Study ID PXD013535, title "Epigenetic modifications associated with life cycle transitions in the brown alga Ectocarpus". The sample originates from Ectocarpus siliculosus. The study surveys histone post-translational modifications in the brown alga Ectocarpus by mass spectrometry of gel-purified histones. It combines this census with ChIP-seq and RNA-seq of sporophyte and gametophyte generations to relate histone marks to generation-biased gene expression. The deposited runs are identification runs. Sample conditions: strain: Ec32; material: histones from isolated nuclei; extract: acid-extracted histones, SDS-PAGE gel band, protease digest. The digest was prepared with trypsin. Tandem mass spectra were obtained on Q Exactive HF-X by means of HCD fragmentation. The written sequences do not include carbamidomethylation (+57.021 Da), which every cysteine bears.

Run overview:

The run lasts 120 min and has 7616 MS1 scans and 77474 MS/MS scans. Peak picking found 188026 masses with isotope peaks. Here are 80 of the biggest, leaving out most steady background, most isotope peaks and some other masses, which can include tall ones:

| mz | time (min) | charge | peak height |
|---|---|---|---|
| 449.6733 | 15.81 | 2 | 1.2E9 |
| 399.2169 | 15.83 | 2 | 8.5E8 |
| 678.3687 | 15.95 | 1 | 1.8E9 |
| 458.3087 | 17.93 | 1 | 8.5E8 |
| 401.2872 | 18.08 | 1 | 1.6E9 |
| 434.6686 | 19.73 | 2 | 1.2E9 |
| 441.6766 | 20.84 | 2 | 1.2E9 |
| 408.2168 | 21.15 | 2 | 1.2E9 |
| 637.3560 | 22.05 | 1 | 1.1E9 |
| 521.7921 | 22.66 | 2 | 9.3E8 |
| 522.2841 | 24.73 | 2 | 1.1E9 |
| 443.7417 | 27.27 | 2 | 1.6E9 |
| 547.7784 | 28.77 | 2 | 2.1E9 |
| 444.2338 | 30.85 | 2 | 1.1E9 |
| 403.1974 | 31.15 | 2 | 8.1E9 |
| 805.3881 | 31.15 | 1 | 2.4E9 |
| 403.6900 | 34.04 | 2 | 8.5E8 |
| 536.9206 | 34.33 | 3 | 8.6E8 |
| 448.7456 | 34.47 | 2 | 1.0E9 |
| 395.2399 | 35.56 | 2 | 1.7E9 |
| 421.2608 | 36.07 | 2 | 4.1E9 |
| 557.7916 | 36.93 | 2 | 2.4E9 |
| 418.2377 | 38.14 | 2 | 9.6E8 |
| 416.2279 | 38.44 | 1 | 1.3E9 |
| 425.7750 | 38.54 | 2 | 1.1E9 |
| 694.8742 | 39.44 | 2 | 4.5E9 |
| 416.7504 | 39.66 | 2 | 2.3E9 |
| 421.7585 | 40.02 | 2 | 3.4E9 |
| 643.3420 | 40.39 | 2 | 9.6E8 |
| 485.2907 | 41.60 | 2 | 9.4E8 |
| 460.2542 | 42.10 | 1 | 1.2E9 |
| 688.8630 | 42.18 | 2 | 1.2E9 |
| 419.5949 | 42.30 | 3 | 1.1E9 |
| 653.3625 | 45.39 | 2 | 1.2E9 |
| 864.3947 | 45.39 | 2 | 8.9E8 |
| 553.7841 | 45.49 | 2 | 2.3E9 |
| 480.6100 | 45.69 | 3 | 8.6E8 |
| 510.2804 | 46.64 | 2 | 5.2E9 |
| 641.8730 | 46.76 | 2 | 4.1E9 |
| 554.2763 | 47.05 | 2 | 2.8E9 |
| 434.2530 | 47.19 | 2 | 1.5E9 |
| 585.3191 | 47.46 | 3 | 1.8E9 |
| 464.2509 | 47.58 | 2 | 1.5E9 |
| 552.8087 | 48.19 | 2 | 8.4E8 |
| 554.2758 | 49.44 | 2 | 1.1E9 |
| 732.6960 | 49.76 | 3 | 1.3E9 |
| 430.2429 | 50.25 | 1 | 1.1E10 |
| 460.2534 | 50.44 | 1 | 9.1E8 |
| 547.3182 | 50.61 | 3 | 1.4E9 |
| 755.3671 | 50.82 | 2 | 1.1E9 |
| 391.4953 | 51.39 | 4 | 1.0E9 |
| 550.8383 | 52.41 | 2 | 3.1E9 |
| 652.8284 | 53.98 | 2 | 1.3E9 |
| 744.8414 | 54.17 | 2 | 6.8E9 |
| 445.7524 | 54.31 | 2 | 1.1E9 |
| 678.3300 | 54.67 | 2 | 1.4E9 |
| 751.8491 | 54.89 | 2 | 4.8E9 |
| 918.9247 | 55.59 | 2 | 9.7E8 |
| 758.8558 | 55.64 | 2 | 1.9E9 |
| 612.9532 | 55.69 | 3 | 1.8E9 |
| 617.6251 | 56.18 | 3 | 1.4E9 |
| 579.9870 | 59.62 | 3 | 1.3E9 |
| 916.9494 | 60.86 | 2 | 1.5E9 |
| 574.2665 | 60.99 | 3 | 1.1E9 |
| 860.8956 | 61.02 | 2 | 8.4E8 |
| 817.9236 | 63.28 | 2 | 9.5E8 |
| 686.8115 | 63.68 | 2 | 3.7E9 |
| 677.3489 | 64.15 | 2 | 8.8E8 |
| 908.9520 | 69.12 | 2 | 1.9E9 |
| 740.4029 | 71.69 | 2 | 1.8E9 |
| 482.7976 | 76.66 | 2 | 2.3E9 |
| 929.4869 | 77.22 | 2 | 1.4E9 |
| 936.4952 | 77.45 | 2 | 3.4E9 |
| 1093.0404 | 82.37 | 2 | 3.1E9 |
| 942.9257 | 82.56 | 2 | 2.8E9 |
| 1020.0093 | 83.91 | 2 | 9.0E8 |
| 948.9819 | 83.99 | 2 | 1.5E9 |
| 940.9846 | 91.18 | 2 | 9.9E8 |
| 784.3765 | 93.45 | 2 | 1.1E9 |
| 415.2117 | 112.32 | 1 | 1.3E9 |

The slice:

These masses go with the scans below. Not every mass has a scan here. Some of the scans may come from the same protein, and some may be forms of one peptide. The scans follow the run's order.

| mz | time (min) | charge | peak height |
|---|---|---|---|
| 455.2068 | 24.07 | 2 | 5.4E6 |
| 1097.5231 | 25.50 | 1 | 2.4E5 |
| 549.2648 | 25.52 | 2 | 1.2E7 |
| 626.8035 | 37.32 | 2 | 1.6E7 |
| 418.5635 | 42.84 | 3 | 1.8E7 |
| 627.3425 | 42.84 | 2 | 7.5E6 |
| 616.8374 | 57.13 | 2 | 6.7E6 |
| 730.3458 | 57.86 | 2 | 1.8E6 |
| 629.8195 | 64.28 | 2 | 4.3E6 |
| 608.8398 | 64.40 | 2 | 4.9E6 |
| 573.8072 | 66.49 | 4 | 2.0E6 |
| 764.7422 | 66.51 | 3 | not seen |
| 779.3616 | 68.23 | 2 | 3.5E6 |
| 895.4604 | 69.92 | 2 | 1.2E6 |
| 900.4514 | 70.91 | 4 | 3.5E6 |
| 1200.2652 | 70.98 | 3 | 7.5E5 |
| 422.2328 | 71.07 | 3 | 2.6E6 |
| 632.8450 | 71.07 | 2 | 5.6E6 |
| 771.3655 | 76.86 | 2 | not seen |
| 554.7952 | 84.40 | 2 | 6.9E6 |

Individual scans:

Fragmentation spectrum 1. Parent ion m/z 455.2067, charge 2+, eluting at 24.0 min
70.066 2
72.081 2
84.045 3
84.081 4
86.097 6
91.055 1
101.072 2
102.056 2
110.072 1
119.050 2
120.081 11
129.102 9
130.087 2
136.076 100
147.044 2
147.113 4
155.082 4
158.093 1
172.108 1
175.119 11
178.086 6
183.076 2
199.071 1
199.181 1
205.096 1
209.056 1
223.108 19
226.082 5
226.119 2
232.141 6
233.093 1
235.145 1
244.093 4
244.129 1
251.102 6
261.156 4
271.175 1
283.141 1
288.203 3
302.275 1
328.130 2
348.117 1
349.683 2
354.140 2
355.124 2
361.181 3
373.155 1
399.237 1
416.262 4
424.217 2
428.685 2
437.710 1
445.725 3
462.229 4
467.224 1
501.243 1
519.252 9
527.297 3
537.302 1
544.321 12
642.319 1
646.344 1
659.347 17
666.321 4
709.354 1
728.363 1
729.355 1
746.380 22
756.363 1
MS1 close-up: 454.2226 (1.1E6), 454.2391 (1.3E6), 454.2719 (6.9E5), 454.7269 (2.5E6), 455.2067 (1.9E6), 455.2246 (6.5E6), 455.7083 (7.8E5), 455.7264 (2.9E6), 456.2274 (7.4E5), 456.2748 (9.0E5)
Fragment matches:
  84.045 imm(E-H2O)
  102.056 a1
  120.081 imm(F)
  158.093 y1-NH3
  175.119 y1
  223.108 y4-NH3^2
  226.082 b2-H2O
  232.141 y2
  244.093 b2
  361.181 y3
  373.155 b3-H2O
  462.229 y4
  501.243 y5-H2O
  519.252 y5
  666.321 y6
Hits: {"ENFGTEGR": "99%"}
Source protein: Glucose-6-phosphate 1-dehydrogenase (G6PDH, D7FLD0)
Likely also present: YSDQQLR, charge 2, m/z 455.22; its peaks: b2 251.102, y2 288.203, y3 416.262, y4 544.321, y5 659.347, y6 746.380

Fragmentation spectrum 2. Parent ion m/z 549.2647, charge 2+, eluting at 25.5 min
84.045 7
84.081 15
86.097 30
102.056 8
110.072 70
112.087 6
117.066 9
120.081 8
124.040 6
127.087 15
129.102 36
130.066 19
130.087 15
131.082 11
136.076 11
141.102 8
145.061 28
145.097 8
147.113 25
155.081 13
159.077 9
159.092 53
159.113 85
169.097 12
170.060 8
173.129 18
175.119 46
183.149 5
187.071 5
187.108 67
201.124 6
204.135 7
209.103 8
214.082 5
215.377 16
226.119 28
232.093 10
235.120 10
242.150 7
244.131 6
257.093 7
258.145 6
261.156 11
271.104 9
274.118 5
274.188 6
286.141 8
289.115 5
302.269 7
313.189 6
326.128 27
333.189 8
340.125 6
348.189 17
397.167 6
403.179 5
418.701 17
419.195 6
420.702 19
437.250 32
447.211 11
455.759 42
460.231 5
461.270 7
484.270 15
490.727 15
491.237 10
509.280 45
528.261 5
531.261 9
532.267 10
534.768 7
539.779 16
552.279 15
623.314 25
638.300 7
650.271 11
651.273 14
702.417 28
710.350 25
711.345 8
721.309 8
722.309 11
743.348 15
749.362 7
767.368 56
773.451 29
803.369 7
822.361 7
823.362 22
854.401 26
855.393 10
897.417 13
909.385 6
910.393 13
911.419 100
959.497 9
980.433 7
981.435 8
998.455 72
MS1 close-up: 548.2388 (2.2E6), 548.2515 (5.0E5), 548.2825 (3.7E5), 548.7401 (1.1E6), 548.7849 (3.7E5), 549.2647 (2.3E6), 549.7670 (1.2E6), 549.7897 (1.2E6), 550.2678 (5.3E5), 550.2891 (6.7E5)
Fragment matches:
  112.087 imm(R-NH3)
  136.076 imm(Y)
  159.113 a2
  169.097 b2-H2O
  175.119 y1
  187.108 b2
  214.082 int(SGS-H2O)
  226.119 b3-H2O
  232.093 int(SGS)
  244.131 b3
  274.188 y2
  289.115 int(SGSG)
  418.701 y8-H2O^2
  419.195 y8-NH3^2
  437.250 y3
  447.211 y9-H2O^2
  490.727 y10-H2O^2
  552.279 y4
  623.314 y5
  710.350 y6
  749.362 y7-H2O
  767.368 y7
  854.401 y8
  911.419 y9
  981.435 y10-NH3
  998.455 y10
Hits: {"VSGSGSADYVR": "99%"}
Source protein: Glucose-6-phosphate 1-dehydrogenase (G6PDH, D7FLD0)
Likely also present: MGHAGAIISGGK, charge 2, m/z 549.79; its peaks: y1 147.113, y2 204.135, y3 261.156, b3 326.128, y4 348.189, b4 397.167, y5 461.270, y8 702.417, y9 773.451

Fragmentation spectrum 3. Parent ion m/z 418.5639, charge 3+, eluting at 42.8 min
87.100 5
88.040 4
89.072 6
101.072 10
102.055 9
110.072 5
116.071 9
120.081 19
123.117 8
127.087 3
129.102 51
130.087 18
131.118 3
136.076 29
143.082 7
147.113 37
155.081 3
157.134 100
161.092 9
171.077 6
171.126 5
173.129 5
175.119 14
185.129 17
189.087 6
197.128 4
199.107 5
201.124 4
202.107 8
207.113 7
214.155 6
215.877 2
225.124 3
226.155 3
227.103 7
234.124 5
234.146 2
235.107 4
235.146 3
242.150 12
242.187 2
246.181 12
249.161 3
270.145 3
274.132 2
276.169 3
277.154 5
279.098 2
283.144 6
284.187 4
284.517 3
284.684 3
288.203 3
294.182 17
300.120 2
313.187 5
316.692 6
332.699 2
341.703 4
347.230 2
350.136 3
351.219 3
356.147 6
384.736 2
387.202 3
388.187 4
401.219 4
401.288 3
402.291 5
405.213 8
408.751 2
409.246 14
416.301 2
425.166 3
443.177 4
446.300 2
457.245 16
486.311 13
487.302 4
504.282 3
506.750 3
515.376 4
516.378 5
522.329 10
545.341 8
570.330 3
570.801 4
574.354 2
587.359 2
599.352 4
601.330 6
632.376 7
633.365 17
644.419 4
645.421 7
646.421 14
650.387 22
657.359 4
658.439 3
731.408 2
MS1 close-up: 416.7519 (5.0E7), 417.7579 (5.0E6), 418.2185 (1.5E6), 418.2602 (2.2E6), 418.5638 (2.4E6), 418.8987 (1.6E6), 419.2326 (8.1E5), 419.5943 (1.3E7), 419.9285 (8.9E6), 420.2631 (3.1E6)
Fragment matches:
  102.055 imm(E)
  120.081 imm(F)
  129.102 y1-H2O
  130.087 y1-NH3
  136.076 imm(Y)
  147.113 y1
  242.187 b2
  276.169 y2-H2O
  277.154 y2-NH3
  294.182 y2
  457.245 y3
  506.750 y8^2
  570.330 y4
  570.801 y9^2
  657.359 y5
Hits: {"LKPEESIYFK": "99%"}
Source protein: Glucose-6-phosphate 1-dehydrogenase (G6PDH, D7FLD0)

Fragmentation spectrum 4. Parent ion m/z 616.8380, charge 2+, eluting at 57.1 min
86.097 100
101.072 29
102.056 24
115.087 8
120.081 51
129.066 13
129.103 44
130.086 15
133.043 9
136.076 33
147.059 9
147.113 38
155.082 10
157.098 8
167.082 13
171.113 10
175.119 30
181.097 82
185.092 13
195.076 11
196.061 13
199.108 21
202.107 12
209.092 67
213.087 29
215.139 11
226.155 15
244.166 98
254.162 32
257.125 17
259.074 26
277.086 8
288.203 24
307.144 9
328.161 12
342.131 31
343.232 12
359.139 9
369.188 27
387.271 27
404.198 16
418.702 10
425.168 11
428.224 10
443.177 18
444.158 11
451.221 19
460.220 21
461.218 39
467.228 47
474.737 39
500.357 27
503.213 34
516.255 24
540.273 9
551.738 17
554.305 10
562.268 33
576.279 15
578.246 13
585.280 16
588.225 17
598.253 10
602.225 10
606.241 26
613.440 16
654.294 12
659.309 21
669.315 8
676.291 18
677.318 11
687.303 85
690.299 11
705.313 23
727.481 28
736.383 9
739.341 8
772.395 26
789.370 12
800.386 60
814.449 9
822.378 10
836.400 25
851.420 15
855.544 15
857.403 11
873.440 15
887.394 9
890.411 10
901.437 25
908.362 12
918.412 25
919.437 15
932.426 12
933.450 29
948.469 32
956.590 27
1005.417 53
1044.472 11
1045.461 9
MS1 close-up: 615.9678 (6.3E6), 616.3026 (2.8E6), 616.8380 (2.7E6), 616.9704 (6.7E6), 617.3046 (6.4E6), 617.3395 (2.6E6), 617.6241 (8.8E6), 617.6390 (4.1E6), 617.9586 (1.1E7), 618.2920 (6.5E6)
Fragment matches:
  86.097 imm(L/I)
  101.072 imm(Q)
  102.056 a1
  175.119 y1
  213.087 b2-CH4SO
  259.074 b2-H2O
  277.086 b2
  288.203 y2
  387.271 y3
  500.357 y4
  602.225 b5-H2O
  613.440 y5
  727.481 y6
  855.544 y7
  956.590 y8
Hits: {"EM(ox)TQNLLVLR": "99%"}
Source protein: Glucose-6-phosphate 1-dehydrogenase (G6PDH, D7FLD0)

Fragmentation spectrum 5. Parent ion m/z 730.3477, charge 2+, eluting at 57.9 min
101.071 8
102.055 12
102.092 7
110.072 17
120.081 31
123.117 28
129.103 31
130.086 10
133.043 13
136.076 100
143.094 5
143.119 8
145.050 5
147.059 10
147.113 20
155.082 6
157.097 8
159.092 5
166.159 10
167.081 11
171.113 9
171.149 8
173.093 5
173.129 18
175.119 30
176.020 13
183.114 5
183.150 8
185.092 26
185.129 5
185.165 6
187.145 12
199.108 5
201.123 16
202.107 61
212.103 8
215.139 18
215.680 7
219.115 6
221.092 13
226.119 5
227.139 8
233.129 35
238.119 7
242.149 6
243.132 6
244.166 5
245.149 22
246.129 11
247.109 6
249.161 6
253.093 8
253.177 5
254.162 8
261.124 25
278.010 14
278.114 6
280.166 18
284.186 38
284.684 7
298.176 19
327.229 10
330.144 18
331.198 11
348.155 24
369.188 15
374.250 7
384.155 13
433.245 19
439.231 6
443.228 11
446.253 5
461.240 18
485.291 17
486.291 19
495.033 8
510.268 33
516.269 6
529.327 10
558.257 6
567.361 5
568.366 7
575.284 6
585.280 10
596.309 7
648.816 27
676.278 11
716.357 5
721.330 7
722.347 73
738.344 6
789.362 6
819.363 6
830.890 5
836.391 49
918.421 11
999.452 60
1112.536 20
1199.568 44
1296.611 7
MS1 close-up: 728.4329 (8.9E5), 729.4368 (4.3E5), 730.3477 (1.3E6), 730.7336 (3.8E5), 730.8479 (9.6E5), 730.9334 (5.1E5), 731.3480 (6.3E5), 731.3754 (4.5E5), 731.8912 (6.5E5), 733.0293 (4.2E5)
Fragment matches:
  136.076 imm(Y)
  175.119 y1
  233.129 a2
  261.124 b2
  280.166 int(PSL-H2O)
  298.176 int(PSL)
  330.144 b3-H2O
  348.155 b3
  433.245 a4
  439.231 y3
  443.228 b4-H2O
  461.240 b4
  510.268 y4
  575.284 int(PSLYN)
  648.816 y11^2
  722.347 y6
  738.344 b6
  819.363 y7-NH3
  836.391 y7
  999.452 y8
  1112.536 y9
  1199.568 y10
  1296.611 y11
Hits: {"YPSLYNPDAYTR": "99%"}
Source protein: Glucose-6-phosphate 1-dehydrogenase (G6PDH, D7FLD0)

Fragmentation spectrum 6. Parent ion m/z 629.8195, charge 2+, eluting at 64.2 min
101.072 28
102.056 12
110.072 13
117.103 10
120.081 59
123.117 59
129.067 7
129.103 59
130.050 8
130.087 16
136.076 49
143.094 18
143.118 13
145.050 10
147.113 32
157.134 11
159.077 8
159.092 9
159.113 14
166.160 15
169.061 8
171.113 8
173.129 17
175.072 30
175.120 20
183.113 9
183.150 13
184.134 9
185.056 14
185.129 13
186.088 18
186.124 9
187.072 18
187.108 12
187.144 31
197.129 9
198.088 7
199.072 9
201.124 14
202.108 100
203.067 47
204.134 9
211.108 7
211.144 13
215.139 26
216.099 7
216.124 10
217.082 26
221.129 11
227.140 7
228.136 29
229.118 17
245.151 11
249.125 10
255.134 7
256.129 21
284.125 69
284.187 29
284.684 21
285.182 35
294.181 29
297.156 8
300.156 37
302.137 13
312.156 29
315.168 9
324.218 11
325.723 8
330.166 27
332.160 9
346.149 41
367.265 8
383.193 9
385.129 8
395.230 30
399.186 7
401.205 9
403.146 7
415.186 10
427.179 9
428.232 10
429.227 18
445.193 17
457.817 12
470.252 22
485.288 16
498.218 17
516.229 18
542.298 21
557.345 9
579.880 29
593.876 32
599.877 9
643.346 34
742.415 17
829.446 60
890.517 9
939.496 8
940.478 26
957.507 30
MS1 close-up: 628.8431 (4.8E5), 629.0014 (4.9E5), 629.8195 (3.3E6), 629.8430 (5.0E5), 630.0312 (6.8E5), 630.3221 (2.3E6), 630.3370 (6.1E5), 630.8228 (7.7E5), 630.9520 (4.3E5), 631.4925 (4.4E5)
Fragment matches:
  101.072 imm(Q)
  120.081 imm(F)
  129.103 y1-H2O
  130.087 y1-NH3
  147.113 y1
  175.072 a2
  185.056 b2-H2O
  203.067 b2
  284.125 b3-H2O
  294.181 y2
  297.156 int(SVQ-H2O)
  302.137 b3
  315.168 int(SVQ)
  395.230 y3
  470.252 y8-H2O^2
  542.298 y4
  643.346 y5
  742.415 y6
  829.446 y7
  939.496 y8-H2O
  940.478 y8-NH3
  957.507 y8
Hits: {"DSVQSVTFTFK": "99%"}
Source protein: Glucose-6-phosphate 1-dehydrogenase (G6PDH, D7FLD0)

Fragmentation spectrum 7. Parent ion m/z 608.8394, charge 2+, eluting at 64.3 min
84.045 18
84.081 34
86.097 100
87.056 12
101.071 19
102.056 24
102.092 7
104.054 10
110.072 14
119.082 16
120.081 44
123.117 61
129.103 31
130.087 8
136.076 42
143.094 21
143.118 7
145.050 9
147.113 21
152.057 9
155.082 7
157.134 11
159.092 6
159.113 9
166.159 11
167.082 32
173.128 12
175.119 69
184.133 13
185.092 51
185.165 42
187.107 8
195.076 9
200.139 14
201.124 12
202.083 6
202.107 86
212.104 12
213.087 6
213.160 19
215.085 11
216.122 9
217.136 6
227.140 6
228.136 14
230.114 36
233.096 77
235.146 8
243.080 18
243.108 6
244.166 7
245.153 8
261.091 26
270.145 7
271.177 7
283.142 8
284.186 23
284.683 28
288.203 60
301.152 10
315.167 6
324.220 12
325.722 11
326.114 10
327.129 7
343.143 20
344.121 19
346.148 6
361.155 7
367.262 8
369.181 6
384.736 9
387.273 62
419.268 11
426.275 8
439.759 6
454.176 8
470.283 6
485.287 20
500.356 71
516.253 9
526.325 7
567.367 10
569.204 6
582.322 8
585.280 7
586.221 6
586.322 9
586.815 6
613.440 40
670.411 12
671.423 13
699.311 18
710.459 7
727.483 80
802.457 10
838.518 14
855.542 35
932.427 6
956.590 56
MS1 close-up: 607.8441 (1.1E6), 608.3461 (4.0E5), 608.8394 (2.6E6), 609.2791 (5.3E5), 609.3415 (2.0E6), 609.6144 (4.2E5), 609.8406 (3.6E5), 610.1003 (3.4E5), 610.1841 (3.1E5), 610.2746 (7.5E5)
Relative to scan 4, this peptide measures about 16.00 Da lighter. Shared peaks include that scan's y1, y2, y3, y4, y5, y6, y7 and y8. Moved by the same mass: that scan's b2 to 261.091.
Fragment matches:
  84.045 imm(E-H2O)
  86.097 imm(L/I)
  87.056 imm(N)
  101.071 imm(Q)
  102.056 a1
  104.054 imm(M)
  175.119 y1
  185.165 int(LV-CO)
  200.139 int(NL-CO)
  212.104 int(TQ-H2O)
  213.160 int(LV)
  228.136 int(NL)
  230.114 int(TQ)
  233.096 a2
  243.080 b2-H2O
  243.108 int(QN)
  261.091 b2
  271.177 y2-NH3
  288.203 y2
  343.143 int(MTQ-H2O)
  361.155 int(MTQ)
  387.273 y3
  470.283 y8-NH3^2
  500.356 y4
  613.440 y5
  699.311 b6-H2O
  710.459 y6-NH3
  727.483 y6
  838.518 y7-NH3
  855.542 y7
  956.590 y8
Hits: {"EMTQNLLVLR": "99%"}
Source protein: Glucose-6-phosphate 1-dehydrogenase (G6PDH, D7FLD0)

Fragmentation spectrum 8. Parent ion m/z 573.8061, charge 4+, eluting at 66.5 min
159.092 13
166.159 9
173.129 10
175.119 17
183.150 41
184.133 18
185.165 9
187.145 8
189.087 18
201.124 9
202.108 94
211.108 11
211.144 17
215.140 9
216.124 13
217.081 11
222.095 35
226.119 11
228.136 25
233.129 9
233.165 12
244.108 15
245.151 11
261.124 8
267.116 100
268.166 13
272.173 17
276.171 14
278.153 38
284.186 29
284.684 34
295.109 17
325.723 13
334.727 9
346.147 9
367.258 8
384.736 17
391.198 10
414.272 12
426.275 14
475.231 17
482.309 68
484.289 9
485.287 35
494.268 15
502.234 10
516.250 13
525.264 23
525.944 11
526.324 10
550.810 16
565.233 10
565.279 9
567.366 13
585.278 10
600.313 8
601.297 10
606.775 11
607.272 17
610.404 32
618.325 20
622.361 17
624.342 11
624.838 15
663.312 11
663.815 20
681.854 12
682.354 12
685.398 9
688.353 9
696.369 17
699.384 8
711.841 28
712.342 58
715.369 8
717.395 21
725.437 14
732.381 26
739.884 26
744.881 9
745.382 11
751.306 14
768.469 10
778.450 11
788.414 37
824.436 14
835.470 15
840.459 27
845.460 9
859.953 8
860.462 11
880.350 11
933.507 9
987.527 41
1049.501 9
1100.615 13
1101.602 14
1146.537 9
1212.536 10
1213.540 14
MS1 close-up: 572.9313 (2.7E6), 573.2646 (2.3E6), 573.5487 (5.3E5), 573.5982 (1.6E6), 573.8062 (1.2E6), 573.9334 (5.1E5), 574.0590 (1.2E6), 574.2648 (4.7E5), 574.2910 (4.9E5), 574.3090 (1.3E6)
Fragment matches:
  175.119 y1
  211.108 b2-NH3
  228.136 b2
  272.173 y2
  391.198 int(FKD)
  482.309 y4
  485.287 b4-H2O
  494.268 y8^2
  525.944 y14^3
  550.810 y9^2
  600.313 b5-H2O
  601.297 b5-NH3
  610.404 y5
  618.325 b5
  624.342 y10^2
  624.838 y10^2 M+1
  696.369 y12^2
  699.384 b6-H2O
  717.395 b6
  725.437 y6
  739.884 y13^2
  788.414 y14^2
  840.459 y7
  987.527 y8
  1100.615 y9
Hits: {"VQFKDVPSGSFLFDDKPLPR": "99%"}
Source protein: Glucose-6-phosphate 1-dehydrogenase (G6PDH, D7FLD0)
Likely also present: MYPLGFKEWGDDMK, charge 3, m/z 572.93; its peaks: y2 278.153, b2 295.109, y5 565.233, y6 751.306, y7 880.350, y10 1212.536

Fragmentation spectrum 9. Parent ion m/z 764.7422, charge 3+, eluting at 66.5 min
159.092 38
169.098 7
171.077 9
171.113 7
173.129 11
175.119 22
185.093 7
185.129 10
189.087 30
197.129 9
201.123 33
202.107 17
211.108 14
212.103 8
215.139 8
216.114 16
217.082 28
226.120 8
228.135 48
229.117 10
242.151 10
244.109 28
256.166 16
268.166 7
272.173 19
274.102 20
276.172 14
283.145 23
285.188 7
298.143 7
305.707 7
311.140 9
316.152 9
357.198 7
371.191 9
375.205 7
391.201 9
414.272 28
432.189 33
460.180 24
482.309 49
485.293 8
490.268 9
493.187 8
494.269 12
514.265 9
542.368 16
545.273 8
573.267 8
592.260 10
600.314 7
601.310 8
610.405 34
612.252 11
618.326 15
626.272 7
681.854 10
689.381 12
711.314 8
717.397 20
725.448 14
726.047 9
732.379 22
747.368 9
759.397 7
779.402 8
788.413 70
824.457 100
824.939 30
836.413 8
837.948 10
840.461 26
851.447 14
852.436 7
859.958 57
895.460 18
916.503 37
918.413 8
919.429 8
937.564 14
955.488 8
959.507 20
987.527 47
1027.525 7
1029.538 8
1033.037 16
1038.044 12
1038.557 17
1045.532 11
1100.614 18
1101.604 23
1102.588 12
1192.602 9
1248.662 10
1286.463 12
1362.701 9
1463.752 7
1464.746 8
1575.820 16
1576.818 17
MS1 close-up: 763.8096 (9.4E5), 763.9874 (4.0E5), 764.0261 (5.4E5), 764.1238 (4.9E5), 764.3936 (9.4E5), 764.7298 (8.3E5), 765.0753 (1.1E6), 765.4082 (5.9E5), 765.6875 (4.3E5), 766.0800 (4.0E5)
The same neutral mass as scan 8, at another charge and at about the same time. The peaks in common include scan 8's y2, y4, y5, y7, y8, y8^2, y9 and y14^2.
Fragment matches:
  175.119 y1
  211.108 b2-NH3
  228.135 b2
  272.173 y2
  305.707 y5^2
  375.205 b3
  391.201 int(FKD)
  482.309 y4
  485.293 b4-H2O
  490.268 int(FKDV)
  494.269 y8^2
  514.265 b10-H2O^2
  600.314 b5-H2O
  610.405 y5
  618.326 b5
  717.397 b6
  779.402 y14-H2O^2
  788.413 y14^2
  837.948 y15^2
  840.461 y7
  895.460 y16^2
  959.507 y17^2
  987.527 y8
  1027.525 b10-H2O
  1033.037 y18^2
  1045.532 b10
  1100.614 y9
  1192.602 b11
  1575.820 y14
  1576.818 y14 M+1
Hits: {"VQFKDVPSGSFLFDDKPLPR": "99%"}
Source protein: Glucose-6-phosphate 1-dehydrogenase (G6PDH, D7FLD0)

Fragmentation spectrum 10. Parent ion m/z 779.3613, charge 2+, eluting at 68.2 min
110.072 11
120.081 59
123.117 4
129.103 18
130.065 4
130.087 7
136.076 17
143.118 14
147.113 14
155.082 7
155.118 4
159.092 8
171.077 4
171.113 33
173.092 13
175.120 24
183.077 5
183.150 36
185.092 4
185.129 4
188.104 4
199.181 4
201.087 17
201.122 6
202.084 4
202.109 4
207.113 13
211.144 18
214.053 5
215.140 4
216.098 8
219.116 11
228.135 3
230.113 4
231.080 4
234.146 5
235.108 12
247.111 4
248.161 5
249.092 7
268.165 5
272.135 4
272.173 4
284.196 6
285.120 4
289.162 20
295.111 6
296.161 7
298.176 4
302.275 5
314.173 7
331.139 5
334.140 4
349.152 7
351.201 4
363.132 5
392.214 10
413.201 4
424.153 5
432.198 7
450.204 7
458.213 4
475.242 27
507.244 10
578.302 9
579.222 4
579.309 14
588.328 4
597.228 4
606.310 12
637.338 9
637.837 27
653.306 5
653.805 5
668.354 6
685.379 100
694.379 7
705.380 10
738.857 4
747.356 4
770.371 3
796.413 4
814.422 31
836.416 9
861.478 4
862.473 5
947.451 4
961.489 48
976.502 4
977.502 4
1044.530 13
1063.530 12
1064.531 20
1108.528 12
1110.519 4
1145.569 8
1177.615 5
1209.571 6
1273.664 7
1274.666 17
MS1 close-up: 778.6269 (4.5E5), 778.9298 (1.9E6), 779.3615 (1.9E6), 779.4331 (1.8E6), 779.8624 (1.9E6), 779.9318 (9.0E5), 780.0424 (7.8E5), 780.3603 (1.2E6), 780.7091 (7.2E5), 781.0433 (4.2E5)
Fragment matches:
  120.081 imm(F)
  159.092 imm(W)
  175.120 y1
  183.150 int(PI-CO)
  188.104 int(NT-CO)
  202.084 int(SN)
  207.113 a2
  211.144 int(PI)
  216.098 int(NT)
  231.080 int(TM(ox)-H2O)
  235.108 b2
  249.092 int(TM(ox))
  272.135 y2-NH3
  289.162 y2
  295.111 int(M(ox)F)
  331.139 b3-H2O
  349.152 b3
  363.132 int(NTM(ox))
  424.153 int(M(ox)FE)
  450.204 b4
  458.213 y3-NH3
  475.242 y3
  579.222 b5-H2O
  588.328 y4
  597.228 b5
  653.306 y10-H2O^2
  653.805 y10-NH3^2
  668.354 y5-NH3
  685.379 y5
  796.413 y6-H2O
  814.422 y6
  961.489 y7
  1044.530 y8-CH4SO
  1108.528 y8
  1145.569 y9-CH4SO
  1209.571 y9
Hits: {"FSNTM(ox)FEPIWNR": "99%"}
Source protein: Glucose-6-phosphate 1-dehydrogenase (G6PDH, D7FLD0)

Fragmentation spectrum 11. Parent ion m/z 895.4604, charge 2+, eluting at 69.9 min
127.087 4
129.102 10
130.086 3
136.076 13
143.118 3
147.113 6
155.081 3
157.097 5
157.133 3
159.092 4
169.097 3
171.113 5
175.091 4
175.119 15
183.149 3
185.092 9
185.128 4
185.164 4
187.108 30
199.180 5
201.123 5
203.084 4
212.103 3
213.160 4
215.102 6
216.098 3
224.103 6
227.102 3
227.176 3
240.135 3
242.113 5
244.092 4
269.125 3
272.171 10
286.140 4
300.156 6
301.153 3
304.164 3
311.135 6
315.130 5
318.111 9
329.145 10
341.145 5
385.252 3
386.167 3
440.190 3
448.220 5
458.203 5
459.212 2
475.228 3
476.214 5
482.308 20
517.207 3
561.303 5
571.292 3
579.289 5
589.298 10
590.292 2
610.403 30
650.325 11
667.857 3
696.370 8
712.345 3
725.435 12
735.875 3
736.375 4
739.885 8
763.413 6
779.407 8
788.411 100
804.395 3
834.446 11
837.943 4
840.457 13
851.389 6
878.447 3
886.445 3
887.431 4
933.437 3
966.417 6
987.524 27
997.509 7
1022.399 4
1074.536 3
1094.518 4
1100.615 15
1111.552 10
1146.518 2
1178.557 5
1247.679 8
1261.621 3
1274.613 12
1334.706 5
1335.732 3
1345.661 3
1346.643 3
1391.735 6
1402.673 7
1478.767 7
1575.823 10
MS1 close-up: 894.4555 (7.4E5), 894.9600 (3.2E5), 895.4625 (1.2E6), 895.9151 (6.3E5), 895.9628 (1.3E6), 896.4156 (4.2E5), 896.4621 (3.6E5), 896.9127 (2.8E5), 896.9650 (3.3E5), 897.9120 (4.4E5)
Relative to scan 8, this peptide measures about 502.29 Da lighter. Recurring here: that scan's y5, y6, y7, y8, y9, y12^2, y13^2 and y14^2. Shifted by that mass: scan 8's b6 to 215.102 (b2 here).
Fragment matches:
  157.097 int(PS-CO)
  175.119 y1
  185.092 int(PS)
  187.108 a2
  215.102 b2
  224.103 int(PSG-H2O)
  242.113 int(PSG)
  272.171 y2
  329.145 int(PSGS)
  385.252 y3
  476.214 int(PSGSF)
  482.308 y4
  589.298 int(PSGSFL)
  610.403 y5
  667.857 y11^2
  696.370 y12^2
  725.435 y6
  739.885 y13^2
  779.407 y14-H2O^2
  788.411 y14^2
  837.943 y15^2
  840.457 y7
  886.445 prec-H2O^2
  987.524 y8
  1100.615 y9
  1247.679 y10
  1334.706 y11
  1391.735 y12
  1478.767 y13
  1575.823 y14
Hits: {"DVPSGSFLFDDKPLPR": "99%"}
Source protein: Glucose-6-phosphate 1-dehydrogenase (G6PDH, D7FLD0)
Likely also present: AMDAGAYNYAIAFQER, charge 2, m/z 895.92; its peaks: b2 203.084, y2 304.164, b3 318.111, b6 517.207, y4 579.289, y5 650.325, y6 763.413, y7 834.446, y8 997.509, y9 1111.552, y10 1274.613, y11 1345.661, y12 1402.673

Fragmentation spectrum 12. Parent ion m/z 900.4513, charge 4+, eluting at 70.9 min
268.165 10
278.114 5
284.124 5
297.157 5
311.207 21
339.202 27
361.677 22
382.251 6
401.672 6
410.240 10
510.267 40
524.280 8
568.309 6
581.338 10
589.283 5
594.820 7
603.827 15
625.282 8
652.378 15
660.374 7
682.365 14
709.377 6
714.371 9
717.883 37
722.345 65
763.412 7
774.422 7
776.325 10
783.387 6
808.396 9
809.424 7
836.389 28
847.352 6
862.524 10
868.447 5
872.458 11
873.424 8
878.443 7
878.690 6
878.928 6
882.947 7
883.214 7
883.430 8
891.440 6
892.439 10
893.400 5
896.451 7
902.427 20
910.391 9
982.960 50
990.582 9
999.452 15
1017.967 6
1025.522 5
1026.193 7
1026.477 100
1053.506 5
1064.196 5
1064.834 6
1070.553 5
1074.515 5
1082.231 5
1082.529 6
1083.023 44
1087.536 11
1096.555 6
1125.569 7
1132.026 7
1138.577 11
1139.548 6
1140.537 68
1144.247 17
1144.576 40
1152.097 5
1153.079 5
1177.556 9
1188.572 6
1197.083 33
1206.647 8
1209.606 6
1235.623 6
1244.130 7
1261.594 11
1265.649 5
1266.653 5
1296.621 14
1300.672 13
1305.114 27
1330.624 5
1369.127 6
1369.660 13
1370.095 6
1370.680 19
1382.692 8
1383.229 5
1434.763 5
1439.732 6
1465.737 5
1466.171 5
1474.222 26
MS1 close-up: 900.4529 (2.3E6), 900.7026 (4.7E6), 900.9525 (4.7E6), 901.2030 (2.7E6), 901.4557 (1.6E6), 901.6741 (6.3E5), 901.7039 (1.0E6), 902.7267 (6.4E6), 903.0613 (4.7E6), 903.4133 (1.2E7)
Against scan 5, the neutral mass is about 2139.10 Da heavier. The peaks in common include that scan's y4, y6, y7, y8 and y11.
Fragment matches:
  268.165 int(PGL)
  278.114 int(YN)
  284.124 int(PDA)
  311.207 a4
  339.202 b4
  361.677 y6^2
  410.240 b5
  510.267 y4
  524.280 b6
  581.338 int(PGLANK)
  594.820 b12-H2O^2
  603.827 b12^2
  652.378 b7
  660.374 b13^2
  709.377 b14-NH3^2
  717.883 b14^2
  722.345 y6
  774.422 b15^2
  808.396 y13^2
  809.424 b16-NH3^2
  836.389 y7
  862.524 b9
  982.960 y16^2
  990.582 b10
  999.452 y8
  1017.967 y17-NH3^2
  1026.477 y17^2
  1070.553 b20^2
  1074.515 y18-NH3^2
  1083.023 y18^2
  1087.536 y28^3
  1132.026 y19-NH3^2
  1140.537 y19^2
  1144.247 y30^3
  1144.576 y30^3 M+1
  1152.097 b21^2
  1188.572 y20-NH3^2
  1197.083 y20^2
  1206.647 b12
  1235.623 b23-NH3^2
  1244.130 b23^2
  1261.594 y21^2
  1296.621 y11
  1300.672 b24^2
  1305.114 y22^2
  1369.127 y23^2
  1434.763 b14
  1474.222 y25^2
Hits: {"APGLANKPIQSELDLSYGERYPSLYNPDAYTR": "98%"}
Source protein: Glucose-6-phosphate 1-dehydrogenase (G6PDH, D7FLD0)

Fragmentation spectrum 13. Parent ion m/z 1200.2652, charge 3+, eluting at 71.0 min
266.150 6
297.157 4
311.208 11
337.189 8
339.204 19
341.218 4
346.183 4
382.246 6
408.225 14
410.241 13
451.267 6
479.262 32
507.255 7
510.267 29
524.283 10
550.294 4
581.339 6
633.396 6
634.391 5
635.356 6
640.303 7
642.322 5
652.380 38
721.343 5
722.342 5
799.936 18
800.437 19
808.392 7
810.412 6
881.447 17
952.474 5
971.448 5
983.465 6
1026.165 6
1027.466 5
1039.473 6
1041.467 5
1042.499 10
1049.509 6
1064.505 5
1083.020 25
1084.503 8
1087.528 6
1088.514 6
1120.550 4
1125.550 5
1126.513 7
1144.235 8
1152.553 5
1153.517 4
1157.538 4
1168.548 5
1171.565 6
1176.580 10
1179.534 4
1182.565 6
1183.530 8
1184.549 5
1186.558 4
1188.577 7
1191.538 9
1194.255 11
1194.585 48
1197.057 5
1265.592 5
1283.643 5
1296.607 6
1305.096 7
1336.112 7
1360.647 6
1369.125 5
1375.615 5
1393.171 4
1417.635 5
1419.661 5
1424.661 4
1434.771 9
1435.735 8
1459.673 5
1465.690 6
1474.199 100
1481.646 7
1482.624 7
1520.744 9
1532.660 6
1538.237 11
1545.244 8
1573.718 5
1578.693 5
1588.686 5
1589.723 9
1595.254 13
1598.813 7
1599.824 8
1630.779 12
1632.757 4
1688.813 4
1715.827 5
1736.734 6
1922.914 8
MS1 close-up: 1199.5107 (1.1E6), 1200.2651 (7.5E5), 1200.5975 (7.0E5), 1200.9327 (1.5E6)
The same neutral mass as scan 12, in a different charge state and at about the same time. Recurring here: scan 12's y6, y11, y13^2, y18^2, y20^2, y22^2, y23^2 and y25^2.
Fragment matches:
  311.208 a4
  339.204 b4
  410.241 b5
  507.255 b6-NH3
  510.267 y4
  524.283 b6
  581.339 int(PGLANK)
  635.356 b7-NH3
  640.303 y11-NH3^2
  652.380 b7
  721.343 y12-H2O^2
  722.342 y6
  808.392 y13^2
  1083.020 y18^2
  1176.580 y31^3
  1182.565 y10-NH3
  1188.577 y20-NH3^2
  1194.255 prec-H2O^3
  1194.585 prec-NH3^3
  1197.057 y20^2
  1296.607 y11
  1305.096 y22^2
  1360.647 y23-NH3^2
  1369.125 y23^2
  1434.771 b14
  1459.673 y12
  1465.690 y25-NH3^2
  1474.199 y25^2
  1538.237 y26^2
  1545.244 b28^2
  1595.254 y27^2
  1630.779 y28^2
  1715.827 y30^2
Hits: {"APGLANKPIQSELDLSYGERYPSLYNPDAYTR": "90%"}
Source protein: Glucose-6-phosphate 1-dehydrogenase (G6PDH, D7FLD0)

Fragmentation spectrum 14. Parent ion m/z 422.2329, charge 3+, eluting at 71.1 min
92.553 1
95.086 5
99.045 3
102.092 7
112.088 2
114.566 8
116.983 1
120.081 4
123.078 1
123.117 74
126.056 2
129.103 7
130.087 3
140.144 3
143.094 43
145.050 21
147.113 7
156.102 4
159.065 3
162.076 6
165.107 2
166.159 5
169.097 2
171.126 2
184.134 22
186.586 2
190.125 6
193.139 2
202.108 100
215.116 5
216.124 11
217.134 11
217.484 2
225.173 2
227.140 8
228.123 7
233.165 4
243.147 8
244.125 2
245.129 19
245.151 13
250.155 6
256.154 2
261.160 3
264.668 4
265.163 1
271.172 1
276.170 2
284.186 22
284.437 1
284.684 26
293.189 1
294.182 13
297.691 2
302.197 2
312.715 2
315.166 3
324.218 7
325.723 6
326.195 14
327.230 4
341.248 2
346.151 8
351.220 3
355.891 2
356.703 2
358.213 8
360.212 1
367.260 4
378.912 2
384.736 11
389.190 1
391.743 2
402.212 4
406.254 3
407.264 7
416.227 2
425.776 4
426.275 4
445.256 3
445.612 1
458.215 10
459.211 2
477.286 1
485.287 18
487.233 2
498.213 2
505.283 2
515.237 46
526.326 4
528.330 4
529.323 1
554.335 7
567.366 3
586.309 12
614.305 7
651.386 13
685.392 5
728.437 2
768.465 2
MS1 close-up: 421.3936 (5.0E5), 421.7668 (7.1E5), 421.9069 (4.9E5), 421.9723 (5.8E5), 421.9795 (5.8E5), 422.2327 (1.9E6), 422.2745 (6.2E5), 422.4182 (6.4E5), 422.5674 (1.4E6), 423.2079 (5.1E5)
Fragment matches:
  112.088 imm(R-NH3)
  120.081 imm(F)
  129.103 y1-H2O
  130.087 y1-NH3
  147.113 y1
  276.170 y2-H2O
  294.182 y2
  326.195 y5^2
  407.264 y3
  416.227 prec-H2O^3
  458.215 b3
  498.213 b4-NH3
  515.237 b4
  554.335 y4
  586.309 a5
  614.305 b5
  651.386 y5
Hits: {"RWDGVPFIFK": "99%"}
Source protein: Glucose-6-phosphate 1-dehydrogenase (G6PDH, D7FLD0)

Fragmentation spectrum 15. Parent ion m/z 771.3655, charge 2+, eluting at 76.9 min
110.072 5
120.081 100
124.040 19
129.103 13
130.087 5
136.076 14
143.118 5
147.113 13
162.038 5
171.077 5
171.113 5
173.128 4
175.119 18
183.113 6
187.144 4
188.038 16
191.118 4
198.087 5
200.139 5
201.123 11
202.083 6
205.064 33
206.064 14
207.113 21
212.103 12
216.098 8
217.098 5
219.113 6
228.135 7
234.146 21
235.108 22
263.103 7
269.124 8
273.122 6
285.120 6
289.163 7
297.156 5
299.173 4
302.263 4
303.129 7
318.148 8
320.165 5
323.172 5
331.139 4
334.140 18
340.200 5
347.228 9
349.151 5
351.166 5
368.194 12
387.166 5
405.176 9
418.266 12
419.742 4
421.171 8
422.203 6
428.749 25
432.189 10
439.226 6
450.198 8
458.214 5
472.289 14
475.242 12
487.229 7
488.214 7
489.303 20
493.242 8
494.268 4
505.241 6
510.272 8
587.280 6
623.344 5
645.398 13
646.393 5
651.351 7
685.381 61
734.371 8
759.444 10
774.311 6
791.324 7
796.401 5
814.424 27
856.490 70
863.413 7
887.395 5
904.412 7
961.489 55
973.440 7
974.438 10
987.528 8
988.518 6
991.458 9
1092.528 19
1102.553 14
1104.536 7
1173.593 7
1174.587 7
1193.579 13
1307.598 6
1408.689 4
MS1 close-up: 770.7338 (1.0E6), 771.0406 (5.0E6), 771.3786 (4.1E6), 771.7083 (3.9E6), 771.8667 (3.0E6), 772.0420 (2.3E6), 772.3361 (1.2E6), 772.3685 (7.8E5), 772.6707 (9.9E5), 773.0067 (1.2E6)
Relative to scan 10, the neutral mass is about 15.99 Da lighter. The peaks in common include scan 10's b3, b4, y1, y2, y3, y5, y6 and y7. Shifted by that mass: scan 10's y8 to 1092.528, y9 to 1193.579.
Fragment matches:
  120.081 imm(F)
  175.119 y1
  207.113 a2
  217.098 b2-H2O
  235.108 b2
  285.120 int(SNT-H2O)
  289.163 y2
  303.129 int(SNT)
  331.139 b3-H2O
  349.151 b3
  422.203 a4
  432.189 b4-H2O
  450.198 b4
  458.214 y3-NH3
  475.242 y3
  685.381 y5
  814.424 y6
  961.489 y7
  1092.528 y8
  1193.579 y9
Hits: {"FSNTMFEPIWNR": "99%"}
Source protein: Glucose-6-phosphate 1-dehydrogenase (G6PDH, D7FLD0)

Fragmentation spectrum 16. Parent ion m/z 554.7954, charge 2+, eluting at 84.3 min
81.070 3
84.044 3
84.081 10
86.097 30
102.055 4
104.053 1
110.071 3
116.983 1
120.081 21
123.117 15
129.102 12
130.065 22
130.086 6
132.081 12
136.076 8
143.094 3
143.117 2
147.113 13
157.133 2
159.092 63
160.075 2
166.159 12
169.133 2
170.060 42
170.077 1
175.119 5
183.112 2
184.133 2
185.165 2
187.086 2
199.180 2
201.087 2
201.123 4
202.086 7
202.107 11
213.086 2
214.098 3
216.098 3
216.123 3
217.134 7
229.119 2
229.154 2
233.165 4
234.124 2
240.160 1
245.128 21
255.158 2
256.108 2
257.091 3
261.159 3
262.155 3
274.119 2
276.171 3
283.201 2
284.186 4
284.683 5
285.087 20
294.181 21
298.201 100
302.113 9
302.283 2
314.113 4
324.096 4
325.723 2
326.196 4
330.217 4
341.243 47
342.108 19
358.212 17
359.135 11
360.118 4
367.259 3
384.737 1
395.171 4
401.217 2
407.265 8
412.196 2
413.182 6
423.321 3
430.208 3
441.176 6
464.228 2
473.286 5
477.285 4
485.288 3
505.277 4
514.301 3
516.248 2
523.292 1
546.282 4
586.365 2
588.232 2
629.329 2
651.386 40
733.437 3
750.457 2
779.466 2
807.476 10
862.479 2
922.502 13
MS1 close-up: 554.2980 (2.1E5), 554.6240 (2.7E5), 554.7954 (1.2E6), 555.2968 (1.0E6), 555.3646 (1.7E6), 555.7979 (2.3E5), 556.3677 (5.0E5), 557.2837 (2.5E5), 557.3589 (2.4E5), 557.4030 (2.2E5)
Relative to scan 14, the neutral mass is about 156.10 Da lighter. Shared peaks include scan 14's y1, y2, y3, y5 and y5^2. Moved by the same mass: that scan's b3 to 302.113 (b2 here), b4 to 359.135 (b3 here).
Fragment matches:
  84.081 imm(K-NH3)
  86.097 imm(L/I)
  120.081 imm(F)
  129.102 y1-H2O
  130.086 y1-NH3
  147.113 y1
  159.092 imm(W)
  274.119 a2
  276.171 y2-H2O
  294.181 y2
  302.113 b2
  326.196 y5^2
  358.212 int(PFI)
  359.135 b3
  401.217 int(GVPF)
  407.265 y3
  505.277 int(PFIF)
  546.282 prec-NH3^2
  651.386 y5
  750.457 y6
  807.476 y7
  922.502 y8
Hits: {"WDGVPFIFK": "99%"}
Source protein: Glucose-6-phosphate 1-dehydrogenase (G6PDH, D7FLD0)

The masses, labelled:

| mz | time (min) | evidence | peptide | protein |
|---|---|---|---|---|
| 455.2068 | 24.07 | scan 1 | ENFGTEGR | G6PDH |
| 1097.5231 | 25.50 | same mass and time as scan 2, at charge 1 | VSGSGSADYVR | G6PDH |
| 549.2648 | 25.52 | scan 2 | VSGSGSADYVR | G6PDH |
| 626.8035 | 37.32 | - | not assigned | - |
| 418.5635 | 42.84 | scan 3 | LKPEESIYFK | G6PDH |
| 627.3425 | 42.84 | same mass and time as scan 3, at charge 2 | LKPEESIYFK | G6PDH |
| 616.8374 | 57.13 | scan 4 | EM(ox)TQNLLVLR | G6PDH |
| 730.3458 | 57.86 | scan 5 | YPSLYNPDAYTR | G6PDH |
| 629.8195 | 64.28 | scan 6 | DSVQSVTFTFK | G6PDH |
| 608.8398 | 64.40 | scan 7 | EMTQNLLVLR | G6PDH |
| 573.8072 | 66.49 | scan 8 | VQFKDVPSGSFLFDDKPLPR | G6PDH |
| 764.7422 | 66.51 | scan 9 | VQFKDVPSGSFLFDDKPLPR | G6PDH |
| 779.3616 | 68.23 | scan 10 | FSNTM(ox)FEPIWNR | G6PDH |
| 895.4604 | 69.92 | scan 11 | DVPSGSFLFDDKPLPR | G6PDH |
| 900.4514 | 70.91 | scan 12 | APGLANKPIQSELDLSYGERYPSLYNPDAYTR | G6PDH |
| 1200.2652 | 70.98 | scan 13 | APGLANKPIQSELDLSYGERYPSLYNPDAYTR | G6PDH |
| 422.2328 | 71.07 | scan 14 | RWDGVPFIFK | G6PDH |
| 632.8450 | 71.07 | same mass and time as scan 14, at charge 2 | RWDGVPFIFK | G6PDH |
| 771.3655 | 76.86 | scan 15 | FSNTMFEPIWNR | G6PDH |
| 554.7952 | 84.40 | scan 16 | WDGVPFIFK | G6PDH |

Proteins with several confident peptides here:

- Scans 1, 2, 3, 4, 5, 6, 7, 8, 9, 10, 11, 12, 13, 14, 15 and 16: 12 peptides of Glucose-6-phosphate 1-dehydrogenase (G6PDH, D7FLD0). These scans cover residues 214-254, 287-297, 357-366, 380-399, 406-415 and 420-451 of its 529 residues.